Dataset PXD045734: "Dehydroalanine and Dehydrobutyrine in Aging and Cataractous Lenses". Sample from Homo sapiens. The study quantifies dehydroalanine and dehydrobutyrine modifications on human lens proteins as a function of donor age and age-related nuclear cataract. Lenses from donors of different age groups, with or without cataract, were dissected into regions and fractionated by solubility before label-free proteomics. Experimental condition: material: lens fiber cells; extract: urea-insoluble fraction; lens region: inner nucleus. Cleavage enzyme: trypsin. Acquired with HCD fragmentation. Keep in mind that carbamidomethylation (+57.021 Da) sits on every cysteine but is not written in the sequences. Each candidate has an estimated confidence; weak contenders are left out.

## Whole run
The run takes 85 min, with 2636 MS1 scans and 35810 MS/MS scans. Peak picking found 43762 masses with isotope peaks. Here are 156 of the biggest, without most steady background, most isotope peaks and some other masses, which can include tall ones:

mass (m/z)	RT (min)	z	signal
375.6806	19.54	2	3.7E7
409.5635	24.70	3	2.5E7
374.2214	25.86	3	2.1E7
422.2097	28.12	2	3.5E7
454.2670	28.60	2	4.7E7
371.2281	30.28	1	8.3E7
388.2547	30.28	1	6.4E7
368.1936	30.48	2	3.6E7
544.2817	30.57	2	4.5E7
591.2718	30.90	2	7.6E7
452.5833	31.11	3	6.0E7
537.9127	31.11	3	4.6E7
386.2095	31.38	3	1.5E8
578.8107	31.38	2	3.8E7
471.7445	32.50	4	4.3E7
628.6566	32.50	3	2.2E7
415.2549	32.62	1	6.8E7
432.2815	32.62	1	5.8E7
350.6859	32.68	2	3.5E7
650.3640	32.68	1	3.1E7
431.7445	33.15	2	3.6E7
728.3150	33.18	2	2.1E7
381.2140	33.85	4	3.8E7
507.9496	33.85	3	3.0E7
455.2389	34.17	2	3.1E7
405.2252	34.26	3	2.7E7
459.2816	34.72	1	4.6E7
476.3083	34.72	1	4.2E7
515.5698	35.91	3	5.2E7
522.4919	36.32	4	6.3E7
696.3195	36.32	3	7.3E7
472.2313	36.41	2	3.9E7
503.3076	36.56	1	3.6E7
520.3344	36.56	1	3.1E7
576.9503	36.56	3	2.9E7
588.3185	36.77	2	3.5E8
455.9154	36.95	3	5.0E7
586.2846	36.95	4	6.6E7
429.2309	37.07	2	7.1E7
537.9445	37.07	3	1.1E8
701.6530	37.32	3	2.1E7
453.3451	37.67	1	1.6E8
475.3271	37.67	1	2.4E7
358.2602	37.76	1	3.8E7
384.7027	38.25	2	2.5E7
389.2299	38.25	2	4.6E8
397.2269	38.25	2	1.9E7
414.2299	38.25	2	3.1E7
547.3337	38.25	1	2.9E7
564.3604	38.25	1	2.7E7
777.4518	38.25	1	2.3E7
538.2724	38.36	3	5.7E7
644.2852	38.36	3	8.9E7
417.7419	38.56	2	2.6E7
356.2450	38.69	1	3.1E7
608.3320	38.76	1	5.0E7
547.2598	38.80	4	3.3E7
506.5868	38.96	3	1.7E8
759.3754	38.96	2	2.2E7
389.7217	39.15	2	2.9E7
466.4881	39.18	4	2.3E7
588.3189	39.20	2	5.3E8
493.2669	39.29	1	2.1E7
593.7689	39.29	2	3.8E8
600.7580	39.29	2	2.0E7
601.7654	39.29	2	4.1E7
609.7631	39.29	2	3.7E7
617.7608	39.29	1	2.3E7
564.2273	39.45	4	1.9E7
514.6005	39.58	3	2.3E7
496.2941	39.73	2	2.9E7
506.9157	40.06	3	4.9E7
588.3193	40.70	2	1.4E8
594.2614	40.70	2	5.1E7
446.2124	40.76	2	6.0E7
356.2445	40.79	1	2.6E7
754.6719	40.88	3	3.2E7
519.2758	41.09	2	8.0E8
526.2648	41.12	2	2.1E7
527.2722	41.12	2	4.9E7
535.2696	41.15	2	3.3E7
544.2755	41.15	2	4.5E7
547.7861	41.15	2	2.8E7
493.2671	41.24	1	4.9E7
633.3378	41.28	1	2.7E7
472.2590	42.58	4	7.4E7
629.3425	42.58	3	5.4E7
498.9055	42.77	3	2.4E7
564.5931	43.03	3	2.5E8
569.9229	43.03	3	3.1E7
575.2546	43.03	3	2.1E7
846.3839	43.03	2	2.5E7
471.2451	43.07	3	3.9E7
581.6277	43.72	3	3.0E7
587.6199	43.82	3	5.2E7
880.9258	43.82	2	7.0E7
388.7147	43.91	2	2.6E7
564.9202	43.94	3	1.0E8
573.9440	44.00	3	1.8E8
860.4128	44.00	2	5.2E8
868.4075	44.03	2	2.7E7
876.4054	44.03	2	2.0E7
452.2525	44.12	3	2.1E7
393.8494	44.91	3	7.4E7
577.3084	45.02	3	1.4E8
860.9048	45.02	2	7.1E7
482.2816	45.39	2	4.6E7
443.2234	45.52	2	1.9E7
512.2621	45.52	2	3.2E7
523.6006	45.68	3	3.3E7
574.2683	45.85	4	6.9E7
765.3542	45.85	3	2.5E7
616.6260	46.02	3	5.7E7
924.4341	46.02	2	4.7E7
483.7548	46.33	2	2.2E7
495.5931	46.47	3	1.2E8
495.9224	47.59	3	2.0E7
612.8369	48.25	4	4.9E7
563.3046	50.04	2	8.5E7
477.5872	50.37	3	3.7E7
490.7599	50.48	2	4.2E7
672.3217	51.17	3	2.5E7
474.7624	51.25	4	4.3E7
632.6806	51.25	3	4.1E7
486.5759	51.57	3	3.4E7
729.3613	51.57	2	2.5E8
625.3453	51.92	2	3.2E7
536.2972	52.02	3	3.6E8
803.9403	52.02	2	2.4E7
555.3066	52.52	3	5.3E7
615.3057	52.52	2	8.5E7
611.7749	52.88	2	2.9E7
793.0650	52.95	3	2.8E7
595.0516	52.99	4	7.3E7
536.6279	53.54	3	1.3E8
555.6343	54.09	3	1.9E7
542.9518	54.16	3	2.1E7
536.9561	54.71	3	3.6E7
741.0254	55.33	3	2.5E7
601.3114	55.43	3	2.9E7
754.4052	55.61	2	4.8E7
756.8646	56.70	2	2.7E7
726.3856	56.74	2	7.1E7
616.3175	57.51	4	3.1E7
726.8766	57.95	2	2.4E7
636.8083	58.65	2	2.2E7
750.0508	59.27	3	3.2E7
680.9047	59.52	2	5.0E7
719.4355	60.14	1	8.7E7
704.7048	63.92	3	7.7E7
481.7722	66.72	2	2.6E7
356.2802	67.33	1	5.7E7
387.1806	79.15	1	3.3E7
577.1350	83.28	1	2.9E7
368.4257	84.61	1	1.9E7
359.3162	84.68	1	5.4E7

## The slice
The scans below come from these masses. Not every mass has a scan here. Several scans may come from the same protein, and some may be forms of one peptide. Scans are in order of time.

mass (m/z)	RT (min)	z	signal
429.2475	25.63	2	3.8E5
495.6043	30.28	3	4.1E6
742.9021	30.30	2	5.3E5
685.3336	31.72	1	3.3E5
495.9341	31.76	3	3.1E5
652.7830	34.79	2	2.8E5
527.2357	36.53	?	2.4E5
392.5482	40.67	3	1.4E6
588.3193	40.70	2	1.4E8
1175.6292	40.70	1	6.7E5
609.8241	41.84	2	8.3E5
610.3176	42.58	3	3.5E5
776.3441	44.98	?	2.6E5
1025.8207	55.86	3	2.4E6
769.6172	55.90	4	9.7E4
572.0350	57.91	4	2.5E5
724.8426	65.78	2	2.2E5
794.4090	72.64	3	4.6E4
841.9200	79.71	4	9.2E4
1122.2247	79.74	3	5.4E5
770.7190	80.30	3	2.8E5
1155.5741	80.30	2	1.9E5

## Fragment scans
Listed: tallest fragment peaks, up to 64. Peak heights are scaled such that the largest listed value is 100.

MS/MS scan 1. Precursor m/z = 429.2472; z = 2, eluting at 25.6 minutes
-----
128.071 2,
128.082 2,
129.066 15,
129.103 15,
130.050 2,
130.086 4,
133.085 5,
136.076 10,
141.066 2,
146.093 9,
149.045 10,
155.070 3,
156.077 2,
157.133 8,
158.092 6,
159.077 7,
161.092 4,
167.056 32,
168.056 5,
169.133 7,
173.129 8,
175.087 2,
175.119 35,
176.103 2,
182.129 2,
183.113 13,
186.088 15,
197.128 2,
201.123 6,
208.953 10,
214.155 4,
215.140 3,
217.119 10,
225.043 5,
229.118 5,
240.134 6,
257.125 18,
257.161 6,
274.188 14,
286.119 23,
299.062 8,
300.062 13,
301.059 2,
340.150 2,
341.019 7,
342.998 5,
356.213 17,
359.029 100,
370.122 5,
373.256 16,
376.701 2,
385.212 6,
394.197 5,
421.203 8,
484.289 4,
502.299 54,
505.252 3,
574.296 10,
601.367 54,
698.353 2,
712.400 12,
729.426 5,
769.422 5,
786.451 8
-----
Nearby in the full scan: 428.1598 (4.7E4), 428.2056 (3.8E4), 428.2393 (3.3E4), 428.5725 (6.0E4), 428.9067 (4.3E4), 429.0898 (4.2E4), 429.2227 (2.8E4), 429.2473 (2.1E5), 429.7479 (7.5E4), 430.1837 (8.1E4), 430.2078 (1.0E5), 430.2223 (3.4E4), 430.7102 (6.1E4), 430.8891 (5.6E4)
Rank 1: AGQVEVVR
Reliability: 0.99
Protein: Ankyrin-2 (ANK2, Q01484)
Marked peaks:
129.066,b2
158.092,y1-NH3
175.119,y1
257.125,b3
257.161,y2-NH3
274.188,y2
356.213,y6-H2O 2+
373.256,y3
385.212,y7-NH3 2+
484.289,y4-H2O
502.299,y4
601.367,y5
712.400,y6-NH3
729.426,y6
769.422,y7-NH3
786.451,y7

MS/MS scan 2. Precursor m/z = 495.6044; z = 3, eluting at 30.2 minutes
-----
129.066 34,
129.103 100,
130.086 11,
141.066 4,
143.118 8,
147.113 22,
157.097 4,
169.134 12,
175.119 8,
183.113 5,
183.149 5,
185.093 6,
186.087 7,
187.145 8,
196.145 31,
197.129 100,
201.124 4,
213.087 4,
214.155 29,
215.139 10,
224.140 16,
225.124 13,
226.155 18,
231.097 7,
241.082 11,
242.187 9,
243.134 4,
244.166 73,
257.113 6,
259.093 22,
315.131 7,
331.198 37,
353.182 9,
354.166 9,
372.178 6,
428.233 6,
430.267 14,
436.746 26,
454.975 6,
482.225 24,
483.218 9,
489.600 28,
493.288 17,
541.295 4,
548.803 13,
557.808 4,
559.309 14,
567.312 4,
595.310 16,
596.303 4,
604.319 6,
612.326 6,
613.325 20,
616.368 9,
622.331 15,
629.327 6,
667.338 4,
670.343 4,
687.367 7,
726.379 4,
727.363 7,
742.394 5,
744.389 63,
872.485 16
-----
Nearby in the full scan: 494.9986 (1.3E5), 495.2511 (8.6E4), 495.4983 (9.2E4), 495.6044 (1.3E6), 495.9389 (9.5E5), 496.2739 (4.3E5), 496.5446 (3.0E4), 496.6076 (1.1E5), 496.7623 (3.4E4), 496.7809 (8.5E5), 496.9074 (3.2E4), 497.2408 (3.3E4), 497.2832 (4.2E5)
Rank 1: QIEELKGQEVSPK
Reliability: 0.99
Protein: Ubiquitin carboxyl-terminal hydrolase isozyme L1 (UCHL1, P09936)
Marked peaks:
129.103,y1-H2O
130.086,y1-NH3
147.113,y1
157.097,y3-H2O 2+
185.093,int. SP
186.087,int. GQ
214.155,a2
215.139,int. IE-CO
224.140,b2-H2O
225.124,b2-NH3
226.155,y2-H2O
231.097,int. EE-CO
241.082,int. EE-H2O
242.187,int. LK
243.134,int. IE
244.166,y2
259.093,int. EE
315.131,int. GQE
331.198,y3
353.182,b3-H2O
354.166,b3-NH3
372.178,int. IEE
428.233,y8-NH3 2+
430.267,y4
436.746,y8 2+
482.225,b4-H2O
489.600,prec-H2O 3+
493.288,y9 2+
541.295,y5-H2O
548.803,y10-H2O 2+
557.808,y10 2+
559.309,y5
595.310,b5-H2O
613.325,b5
622.331,y11 2+
670.343,y6-NH3
687.367,y6
726.379,y7-H2O
727.363,y7-NH3
744.389,y7
872.485,y8

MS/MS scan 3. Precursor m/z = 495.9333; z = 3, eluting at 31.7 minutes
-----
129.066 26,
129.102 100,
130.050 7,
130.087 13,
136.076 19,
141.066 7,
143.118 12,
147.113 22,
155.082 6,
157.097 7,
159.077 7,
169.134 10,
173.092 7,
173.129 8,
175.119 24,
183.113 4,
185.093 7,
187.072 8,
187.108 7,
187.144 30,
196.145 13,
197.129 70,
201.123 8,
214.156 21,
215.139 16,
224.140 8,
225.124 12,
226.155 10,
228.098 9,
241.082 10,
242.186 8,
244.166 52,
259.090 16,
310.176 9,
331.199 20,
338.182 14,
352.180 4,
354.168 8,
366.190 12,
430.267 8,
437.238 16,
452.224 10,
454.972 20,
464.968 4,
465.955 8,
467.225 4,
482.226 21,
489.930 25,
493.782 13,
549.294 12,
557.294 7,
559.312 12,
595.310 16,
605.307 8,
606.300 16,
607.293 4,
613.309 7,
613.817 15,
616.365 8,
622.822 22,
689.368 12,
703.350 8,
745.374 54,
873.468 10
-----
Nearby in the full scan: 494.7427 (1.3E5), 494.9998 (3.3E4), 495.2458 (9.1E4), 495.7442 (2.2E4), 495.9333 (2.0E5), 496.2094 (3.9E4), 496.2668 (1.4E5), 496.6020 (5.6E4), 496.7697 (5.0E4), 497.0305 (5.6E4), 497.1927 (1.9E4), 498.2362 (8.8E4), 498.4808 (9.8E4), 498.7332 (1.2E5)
Relative to scan 2, this peptide measures about 0.99 Da heavier. The peaks in common include scan 2's y1, y2, y3, y4 and y5. Shifted by that mass, divided by the ion's charge: scan 2's y7 to 745.374, y8 to 873.468, y8 2+ to 437.238, y9 2+ to 493.782, y11 2+ to 622.822.
Rank 1: QIEELKGQ(deam)EVSPK
Reliability: 0.98
Protein: Ubiquitin carboxyl-terminal hydrolase isozyme L1 (UCHL1, P09936)
Marked peaks:
129.102,y1-H2O
130.087,y1-NH3
147.113,y1
157.097,y3-H2O 2+
214.156,a2
224.140,b2-H2O
225.124,b2-NH3
226.155,y2-H2O
244.166,y2
331.199,y3
354.168,b3-NH3
430.267,y4
437.238,y8 2+
482.226,b4-H2O
489.930,prec-H2O 3+
493.782,y9 2+
549.294,y10-H2O 2+
559.312,y5
595.310,b5-H2O
613.817,y11-H2O 2+
622.822,y11 2+
745.374,y7
873.468,y8

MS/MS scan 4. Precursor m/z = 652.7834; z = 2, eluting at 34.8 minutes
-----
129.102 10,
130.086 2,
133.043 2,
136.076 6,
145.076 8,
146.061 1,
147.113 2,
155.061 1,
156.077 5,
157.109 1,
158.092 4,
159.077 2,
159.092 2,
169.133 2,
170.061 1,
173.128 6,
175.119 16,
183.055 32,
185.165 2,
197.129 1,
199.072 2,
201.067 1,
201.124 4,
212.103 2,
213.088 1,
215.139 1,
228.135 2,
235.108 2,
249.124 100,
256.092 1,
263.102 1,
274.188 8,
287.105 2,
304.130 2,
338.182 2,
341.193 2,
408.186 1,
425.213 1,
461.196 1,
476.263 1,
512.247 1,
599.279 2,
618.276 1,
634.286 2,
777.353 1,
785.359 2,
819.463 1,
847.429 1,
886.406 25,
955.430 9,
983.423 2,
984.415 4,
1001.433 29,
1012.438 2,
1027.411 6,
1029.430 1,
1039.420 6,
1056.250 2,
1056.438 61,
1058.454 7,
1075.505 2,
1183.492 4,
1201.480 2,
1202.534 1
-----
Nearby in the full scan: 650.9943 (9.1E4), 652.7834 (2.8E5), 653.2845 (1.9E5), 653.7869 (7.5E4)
Rank 1: none found

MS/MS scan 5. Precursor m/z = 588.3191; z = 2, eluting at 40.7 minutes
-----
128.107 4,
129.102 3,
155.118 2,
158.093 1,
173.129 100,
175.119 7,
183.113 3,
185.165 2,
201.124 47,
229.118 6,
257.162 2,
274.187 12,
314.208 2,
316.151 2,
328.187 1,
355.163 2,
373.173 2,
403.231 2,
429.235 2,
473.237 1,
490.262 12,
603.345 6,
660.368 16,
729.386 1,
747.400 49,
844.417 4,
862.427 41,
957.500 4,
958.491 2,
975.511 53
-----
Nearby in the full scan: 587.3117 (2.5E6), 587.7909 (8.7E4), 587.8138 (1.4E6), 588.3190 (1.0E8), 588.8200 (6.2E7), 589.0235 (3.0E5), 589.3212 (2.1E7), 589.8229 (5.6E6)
Rank 1: TVLDSGISEVR
Reliability: 0.99
Protein: Alpha-crystallin A chain (CRYAA, P02489)
Marked peaks:
158.093,y1-NH3
173.129,a2
175.119,y1
183.113,b2-H2O
201.124,b2
229.118,int. LD
257.162,y2-NH3
274.187,y2
314.208,b3
316.151,int. LDS
328.187,int. VLD
373.173,int. LDSG
403.231,y3
429.235,b4
473.237,y4-NH3
490.262,y4
603.345,y5
660.368,y6
729.386,y7-H2O
747.400,y7
844.417,y8-H2O
862.427,y8
957.500,y9-H2O
958.491,y9-NH3
975.511,y9

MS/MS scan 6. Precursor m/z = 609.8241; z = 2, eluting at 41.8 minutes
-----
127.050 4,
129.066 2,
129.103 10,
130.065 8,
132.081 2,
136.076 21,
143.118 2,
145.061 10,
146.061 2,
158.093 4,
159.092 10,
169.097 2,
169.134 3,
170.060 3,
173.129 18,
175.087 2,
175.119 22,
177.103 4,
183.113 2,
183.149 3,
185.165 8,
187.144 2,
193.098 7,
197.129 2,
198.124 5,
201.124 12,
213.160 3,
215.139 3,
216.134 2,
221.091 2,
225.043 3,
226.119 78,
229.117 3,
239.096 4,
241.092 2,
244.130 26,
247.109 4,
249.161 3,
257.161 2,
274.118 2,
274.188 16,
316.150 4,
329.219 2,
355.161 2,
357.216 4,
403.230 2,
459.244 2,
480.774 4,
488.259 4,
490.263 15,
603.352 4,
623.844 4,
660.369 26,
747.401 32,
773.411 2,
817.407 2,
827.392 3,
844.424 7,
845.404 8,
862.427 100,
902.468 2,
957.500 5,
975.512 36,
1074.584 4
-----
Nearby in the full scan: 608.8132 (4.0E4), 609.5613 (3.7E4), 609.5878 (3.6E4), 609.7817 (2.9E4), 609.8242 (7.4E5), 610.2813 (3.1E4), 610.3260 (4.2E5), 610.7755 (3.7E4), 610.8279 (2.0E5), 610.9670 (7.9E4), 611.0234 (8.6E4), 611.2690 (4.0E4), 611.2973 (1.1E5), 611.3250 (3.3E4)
Against scan 5, this peptide measures about 43.01 Da heavier. Recurring here: scan 5's y2, y3, y4, y5, y6, y7, y8 and y9. Shifted by that mass: scan 5's b2 to 244.130, b3 to 357.216.
Rank 1: (carb)-TVLDSGISEVR
Reliability: 0.85
Protein: Alpha-crystallin A chain (CRYAA, P02489)
Marked peaks:
145.061,b1
158.093,y1-NH3
173.129,int. IS-CO
175.119,y1
183.113,int. IS-H2O
185.165,int. VL-CO
201.124,int. IS
213.160,int. VL
216.134,a2
226.119,b2-H2O
229.117,int. LD
244.130,b2
257.161,y2-NH3
274.188,y2
316.150,int. LDS
329.219,a3
357.216,b3
403.230,y3
488.259,y9 2+
490.263,y4
603.352,y5
660.369,y6
747.401,y7
844.424,y8-H2O
845.404,y8-NH3
862.427,y8
957.500,y9-H2O
975.512,y9
1074.584,y10

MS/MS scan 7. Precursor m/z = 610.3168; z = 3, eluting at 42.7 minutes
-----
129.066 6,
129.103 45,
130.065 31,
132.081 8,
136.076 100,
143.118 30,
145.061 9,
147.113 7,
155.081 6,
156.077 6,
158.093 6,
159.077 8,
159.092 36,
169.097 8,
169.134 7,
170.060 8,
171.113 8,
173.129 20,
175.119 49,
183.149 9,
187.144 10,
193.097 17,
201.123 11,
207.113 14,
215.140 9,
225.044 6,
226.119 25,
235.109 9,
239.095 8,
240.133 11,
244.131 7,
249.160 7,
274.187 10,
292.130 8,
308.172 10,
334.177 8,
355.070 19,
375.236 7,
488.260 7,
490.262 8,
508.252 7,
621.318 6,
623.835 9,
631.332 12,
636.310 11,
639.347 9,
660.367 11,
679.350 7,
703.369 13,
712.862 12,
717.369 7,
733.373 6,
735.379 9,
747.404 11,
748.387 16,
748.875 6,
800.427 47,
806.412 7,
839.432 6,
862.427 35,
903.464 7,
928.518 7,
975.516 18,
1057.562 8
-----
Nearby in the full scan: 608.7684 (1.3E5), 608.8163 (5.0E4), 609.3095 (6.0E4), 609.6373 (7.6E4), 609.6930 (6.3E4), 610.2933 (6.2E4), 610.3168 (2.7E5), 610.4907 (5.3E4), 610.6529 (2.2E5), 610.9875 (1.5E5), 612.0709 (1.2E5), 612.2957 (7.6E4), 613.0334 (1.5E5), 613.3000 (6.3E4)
Rank 1: GIYAYGFEKPSAIQQ(deam)R
Reliability: 0.60
Alternatives: GIYAYGFEKPSAIQ(deam)QR, 0.40
Localization is not certain.
Protein: Eukaryotic initiation factor 4A-I (EIF4A1, P60842) (or a close relative)
Marked peaks for the first candidate:
136.076,Y immonium
143.118,a2
158.093,y1-NH3
171.113,b2
175.119,y1
292.130,int. AYG
334.177,b3
631.332,y11 2+
703.369,y6
712.862,y12 2+
748.387,y13 2+
800.427,y7
928.518,y8
1057.562,y9

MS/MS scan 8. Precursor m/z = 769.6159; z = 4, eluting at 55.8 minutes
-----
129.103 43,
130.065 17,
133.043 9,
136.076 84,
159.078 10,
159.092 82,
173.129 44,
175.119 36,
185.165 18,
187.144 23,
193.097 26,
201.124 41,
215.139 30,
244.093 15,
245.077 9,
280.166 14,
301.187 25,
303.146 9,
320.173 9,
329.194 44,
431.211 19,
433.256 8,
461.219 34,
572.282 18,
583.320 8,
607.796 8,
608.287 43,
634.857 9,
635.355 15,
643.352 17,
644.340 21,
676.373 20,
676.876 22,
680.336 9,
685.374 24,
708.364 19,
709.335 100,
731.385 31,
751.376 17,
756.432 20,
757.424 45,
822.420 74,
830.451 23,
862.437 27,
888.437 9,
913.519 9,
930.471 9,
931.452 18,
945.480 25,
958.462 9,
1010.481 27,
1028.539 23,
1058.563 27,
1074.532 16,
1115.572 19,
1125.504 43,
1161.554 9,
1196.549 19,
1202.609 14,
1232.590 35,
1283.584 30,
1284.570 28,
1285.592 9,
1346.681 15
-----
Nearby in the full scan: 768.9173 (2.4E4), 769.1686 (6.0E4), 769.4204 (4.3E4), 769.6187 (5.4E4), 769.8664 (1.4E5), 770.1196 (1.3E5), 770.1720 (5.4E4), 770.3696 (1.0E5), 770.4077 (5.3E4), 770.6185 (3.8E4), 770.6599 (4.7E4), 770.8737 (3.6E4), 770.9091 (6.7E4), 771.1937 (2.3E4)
Rank 1: YRLPSNVDQ(deam)SALSCSLSADGMLTFCGPK
Reliability: 0.98
Protein: Alpha-crystallin A chain (CRYAA, P02489)
Marked peaks:
129.103,y1-H2O
133.043,C(cam) immonium
136.076,Y immonium
159.078,int. SA
173.129,int. LS-CO
187.144,int. LT-CO
201.124,int. LS
215.139,int. LT
244.093,int. ADG
245.077,int. DQ(deam)
301.187,y3
303.146,b2-NH3
320.173,b2
433.256,b3
461.219,y4
572.282,b10-H2O 2+
607.796,b11-H2O 2+
608.287,y5
709.335,y6
731.385,b6
822.420,y7
830.451,b7
945.480,b8
1010.481,y9
1074.532,b9
1125.504,y10
1161.554,b10
1196.549,y11
1232.590,b11
1283.584,y12

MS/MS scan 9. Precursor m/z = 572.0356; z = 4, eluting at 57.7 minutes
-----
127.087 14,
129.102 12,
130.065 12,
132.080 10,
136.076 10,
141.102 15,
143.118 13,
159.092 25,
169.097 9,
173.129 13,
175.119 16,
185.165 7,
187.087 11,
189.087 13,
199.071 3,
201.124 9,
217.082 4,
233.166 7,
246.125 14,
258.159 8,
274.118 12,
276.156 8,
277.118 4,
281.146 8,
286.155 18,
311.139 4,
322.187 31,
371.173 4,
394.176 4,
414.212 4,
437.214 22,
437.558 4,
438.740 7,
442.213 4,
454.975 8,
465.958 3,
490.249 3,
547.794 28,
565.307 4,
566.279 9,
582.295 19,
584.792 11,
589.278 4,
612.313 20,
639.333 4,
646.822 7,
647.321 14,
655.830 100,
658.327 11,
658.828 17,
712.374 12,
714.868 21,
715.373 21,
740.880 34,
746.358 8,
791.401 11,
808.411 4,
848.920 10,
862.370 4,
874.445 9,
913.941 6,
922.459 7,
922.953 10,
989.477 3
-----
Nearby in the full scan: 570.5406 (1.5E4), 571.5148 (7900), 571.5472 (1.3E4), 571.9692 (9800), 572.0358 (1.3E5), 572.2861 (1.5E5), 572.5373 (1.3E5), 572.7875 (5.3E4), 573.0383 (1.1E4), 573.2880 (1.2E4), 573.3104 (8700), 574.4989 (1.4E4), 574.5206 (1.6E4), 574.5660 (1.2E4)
Rank 1: unassigned

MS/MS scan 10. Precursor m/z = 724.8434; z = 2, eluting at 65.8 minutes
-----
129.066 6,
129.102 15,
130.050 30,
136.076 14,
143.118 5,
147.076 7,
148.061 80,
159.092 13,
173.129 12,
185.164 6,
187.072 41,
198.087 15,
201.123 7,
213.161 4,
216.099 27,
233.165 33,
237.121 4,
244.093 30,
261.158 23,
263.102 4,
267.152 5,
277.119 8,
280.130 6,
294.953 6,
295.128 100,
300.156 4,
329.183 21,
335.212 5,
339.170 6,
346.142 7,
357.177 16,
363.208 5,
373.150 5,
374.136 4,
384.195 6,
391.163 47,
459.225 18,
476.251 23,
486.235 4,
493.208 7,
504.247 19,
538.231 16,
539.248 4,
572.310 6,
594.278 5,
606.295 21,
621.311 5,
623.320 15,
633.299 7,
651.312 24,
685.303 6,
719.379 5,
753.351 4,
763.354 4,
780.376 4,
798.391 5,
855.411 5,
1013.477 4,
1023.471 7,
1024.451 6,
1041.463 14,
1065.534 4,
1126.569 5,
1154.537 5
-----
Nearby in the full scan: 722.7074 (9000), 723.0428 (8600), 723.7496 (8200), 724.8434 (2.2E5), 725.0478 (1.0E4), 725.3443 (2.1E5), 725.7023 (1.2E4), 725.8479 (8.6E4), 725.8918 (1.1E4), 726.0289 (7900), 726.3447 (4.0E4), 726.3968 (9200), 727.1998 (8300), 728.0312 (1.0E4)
Rank 1: LFDQFFGEGLFE
Reliability: 0.99
Protein: Alpha-crystallin A chain (CRYAA, P02489)
Marked peaks:
130.050,y1-H2O
148.061,y1
187.072,int. GE
216.099,int. DQ-CO
233.165,a2
244.093,int. DQ
261.158,b2
263.102,int. FD
277.119,y2-H2O
295.128,y2
300.156,int. EGL
357.177,int. GEGL
391.163,int. FDQ
476.251,a4
486.235,b4-H2O
504.247,b4
538.231,int. FDQF
594.278,y5
623.320,a5
633.299,b5-H2O
651.312,b5
780.376,b6-H2O
798.391,b6
855.411,b7
1013.477,a9
1023.471,b9-H2O
1024.451,b9-NH3
1041.463,b9
1154.537,b10

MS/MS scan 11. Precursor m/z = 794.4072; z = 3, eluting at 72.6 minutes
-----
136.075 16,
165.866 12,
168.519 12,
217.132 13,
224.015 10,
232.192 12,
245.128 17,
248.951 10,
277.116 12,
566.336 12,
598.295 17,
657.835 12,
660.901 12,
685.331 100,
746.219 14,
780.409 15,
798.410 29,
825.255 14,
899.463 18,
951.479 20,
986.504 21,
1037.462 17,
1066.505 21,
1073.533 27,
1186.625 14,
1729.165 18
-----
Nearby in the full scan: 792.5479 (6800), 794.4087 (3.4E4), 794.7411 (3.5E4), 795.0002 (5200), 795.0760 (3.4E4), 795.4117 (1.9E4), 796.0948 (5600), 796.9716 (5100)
Rank 1: GLFEYDLLPFLSSTISPYYR
Reliability: 0.90
Protein: Alpha-crystallin A chain (CRYAA, P02489)
Marked peaks:
136.075,Y immonium
217.132,int. PF-CO
245.128,int. PF
277.116,int. FE
598.295,y4
685.331,y5
780.409,y6-H2O
798.410,y6
899.463,y7
951.479,b8
986.504,y8
1073.533,y9
1186.625,y10

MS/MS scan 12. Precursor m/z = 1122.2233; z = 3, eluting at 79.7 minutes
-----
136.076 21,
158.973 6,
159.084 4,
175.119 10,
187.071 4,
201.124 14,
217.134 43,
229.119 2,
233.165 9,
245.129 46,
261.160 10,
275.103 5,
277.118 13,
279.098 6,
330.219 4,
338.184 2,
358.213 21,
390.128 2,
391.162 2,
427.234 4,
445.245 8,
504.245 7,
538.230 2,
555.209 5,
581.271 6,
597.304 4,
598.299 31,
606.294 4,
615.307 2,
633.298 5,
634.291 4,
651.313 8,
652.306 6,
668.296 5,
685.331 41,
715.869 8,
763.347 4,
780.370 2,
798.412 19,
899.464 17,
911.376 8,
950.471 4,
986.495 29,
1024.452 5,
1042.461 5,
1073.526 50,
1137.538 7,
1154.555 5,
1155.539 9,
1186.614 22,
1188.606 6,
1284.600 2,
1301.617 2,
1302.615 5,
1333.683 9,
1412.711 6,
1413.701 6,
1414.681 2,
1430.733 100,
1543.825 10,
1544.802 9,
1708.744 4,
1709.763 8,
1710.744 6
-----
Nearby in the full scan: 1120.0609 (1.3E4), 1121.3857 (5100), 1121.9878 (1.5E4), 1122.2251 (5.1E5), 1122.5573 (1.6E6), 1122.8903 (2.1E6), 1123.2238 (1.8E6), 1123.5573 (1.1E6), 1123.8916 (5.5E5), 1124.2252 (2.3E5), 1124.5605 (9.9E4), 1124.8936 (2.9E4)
Compared with scan 11, this peptide measures about 983.45 Da heavier. Recurring here: that scan's y4, y5, y6, y7, y8, y9 and y10.
Rank 1: LFDQFFGEGLFEYDLLPFLSSTISPYYR
Reliability: 0.99
Protein: Alpha-crystallin A chain (CRYAA, P02489)
Marked peaks:
136.076,Y immonium
175.119,y1
187.071,int. GE
201.124,int. LS
217.134,int. PF-CO
229.119,int. DL
233.165,a2
245.129,int. PF
261.160,b2
277.118,int. FE
279.098,int. YD
338.184,y2
358.213,int. LPF
391.162,int. FDQ
445.245,int. PFLS
504.245,b4
538.230,int. FDQF
555.209,int. FEYD
581.271,y4-NH3
598.299,y4
633.298,b5-H2O
634.291,b5-NH3
651.313,b5
685.331,y5
715.869,y12 2+
780.370,b6-H2O
798.412,y6
899.464,y7
986.495,y8
1024.452,b9-NH3
1073.526,y9
1137.538,b10-NH3
1154.555,b10
1186.614,y10
1284.600,b11-NH3
1301.617,b11
1333.683,y11
1412.711,y12-H2O
1413.701,y12-NH3
1430.733,y12
1543.825,y13
1708.744,b14

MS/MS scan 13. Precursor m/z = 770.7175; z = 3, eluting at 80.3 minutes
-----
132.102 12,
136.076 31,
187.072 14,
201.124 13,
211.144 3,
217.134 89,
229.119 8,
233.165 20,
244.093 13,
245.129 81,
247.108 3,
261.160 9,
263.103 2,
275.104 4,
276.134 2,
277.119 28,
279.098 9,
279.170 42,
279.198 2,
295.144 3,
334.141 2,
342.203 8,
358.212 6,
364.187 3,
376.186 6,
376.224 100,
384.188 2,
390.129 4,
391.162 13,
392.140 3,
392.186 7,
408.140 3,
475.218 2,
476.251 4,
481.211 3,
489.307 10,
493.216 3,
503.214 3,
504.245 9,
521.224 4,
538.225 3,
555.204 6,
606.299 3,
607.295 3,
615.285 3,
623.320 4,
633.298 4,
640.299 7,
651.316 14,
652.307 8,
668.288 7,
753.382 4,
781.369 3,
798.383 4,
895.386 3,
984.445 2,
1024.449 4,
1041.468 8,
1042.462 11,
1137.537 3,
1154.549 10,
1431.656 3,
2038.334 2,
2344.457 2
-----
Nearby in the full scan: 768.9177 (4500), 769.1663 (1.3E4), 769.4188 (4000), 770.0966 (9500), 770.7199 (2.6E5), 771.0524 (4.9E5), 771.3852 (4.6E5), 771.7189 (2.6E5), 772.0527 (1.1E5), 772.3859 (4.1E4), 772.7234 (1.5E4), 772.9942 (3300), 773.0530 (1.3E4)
Relative to scan 10, this peptide measures about 861.46 Da heavier. Shared peaks include that scan's b2, b4, b5, b6, b9 and b10.
Rank 1: LFDQFFGEGLFEYDLLPFL
Reliability: 0.99
Protein: Alpha-crystallin A chain (CRYAA, P02489)
Marked peaks:
132.102,y1
136.076,Y immonium
187.072,int. GE
201.124,int. DL-CO
211.144,int. LP
217.134,int. PF-CO
229.119,int. DL
233.165,a2
244.093,int. DQ
245.129,int. PF
261.160,b2
263.103,int. FD
276.134,int. QF
277.119,int. FE
279.098,int. YD
279.170,y2
295.144,int. FF
334.141,int. FGE
342.203,int. DLL
358.212,y3-H2O
376.186,b3
376.224,y3
390.129,int. EYD-H2O
391.162,int. FDQ
408.140,int. EYD
476.251,a4
481.211,int. FFGE
489.307,y4
504.245,b4
521.224,int. EYDL
538.225,int. FDQF
623.320,a5
633.298,b5-H2O
651.316,b5
798.383,b6
984.445,b8
1024.449,b9-NH3
1041.468,b9
1154.549,b10

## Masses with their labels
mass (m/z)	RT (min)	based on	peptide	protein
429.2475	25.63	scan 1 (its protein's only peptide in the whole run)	AGQVEVVR	ANK2 (rests on one peptide)
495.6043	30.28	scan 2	QIEELKGQEVSPK	UCHL1
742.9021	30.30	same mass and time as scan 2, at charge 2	QIEELKGQEVSPK	UCHL1
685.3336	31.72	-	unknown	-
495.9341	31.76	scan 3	QIEELKGQ(deam)EVSPK	UCHL1
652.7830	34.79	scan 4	unknown	-
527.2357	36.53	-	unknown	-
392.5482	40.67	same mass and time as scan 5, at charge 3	TVLDSGISEVR	CRYAA
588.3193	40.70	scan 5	TVLDSGISEVR	CRYAA
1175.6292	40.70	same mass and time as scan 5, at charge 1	TVLDSGISEVR	CRYAA
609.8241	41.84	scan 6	(carb)-TVLDSGISEVR	CRYAA
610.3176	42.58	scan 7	GIYAYGFEKPSAIQQ(deam)R (site uncertain)	EIF4A1 (or a close relative)
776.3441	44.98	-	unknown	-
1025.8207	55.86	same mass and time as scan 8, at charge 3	YRLPSNVDQ(deam)SALSCSLSADGMLTFCGPK	CRYAA
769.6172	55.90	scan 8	YRLPSNVDQ(deam)SALSCSLSADGMLTFCGPK	CRYAA
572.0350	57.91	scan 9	unknown	-
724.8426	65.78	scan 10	LFDQFFGEGLFE	CRYAA
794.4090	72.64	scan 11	GLFEYDLLPFLSSTISPYYR	CRYAA
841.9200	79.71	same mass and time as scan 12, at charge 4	LFDQFFGEGLFEYDLLPFLSSTISPYYR	CRYAA
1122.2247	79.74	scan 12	LFDQFFGEGLFEYDLLPFLSSTISPYYR	CRYAA
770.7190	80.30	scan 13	LFDQFFGEGLFEYDLLPFL	CRYAA
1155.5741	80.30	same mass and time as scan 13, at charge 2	LFDQFFGEGLFEYDLLPFL	CRYAA

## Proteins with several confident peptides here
- Scans 5, 6, 8, 10, 11, 12 and 13: 6 peptides of Alpha-crystallin A chain (CRYAA, P02489). These scans cover residues 22-49, 55-65 and 118-145 of its 173 residues.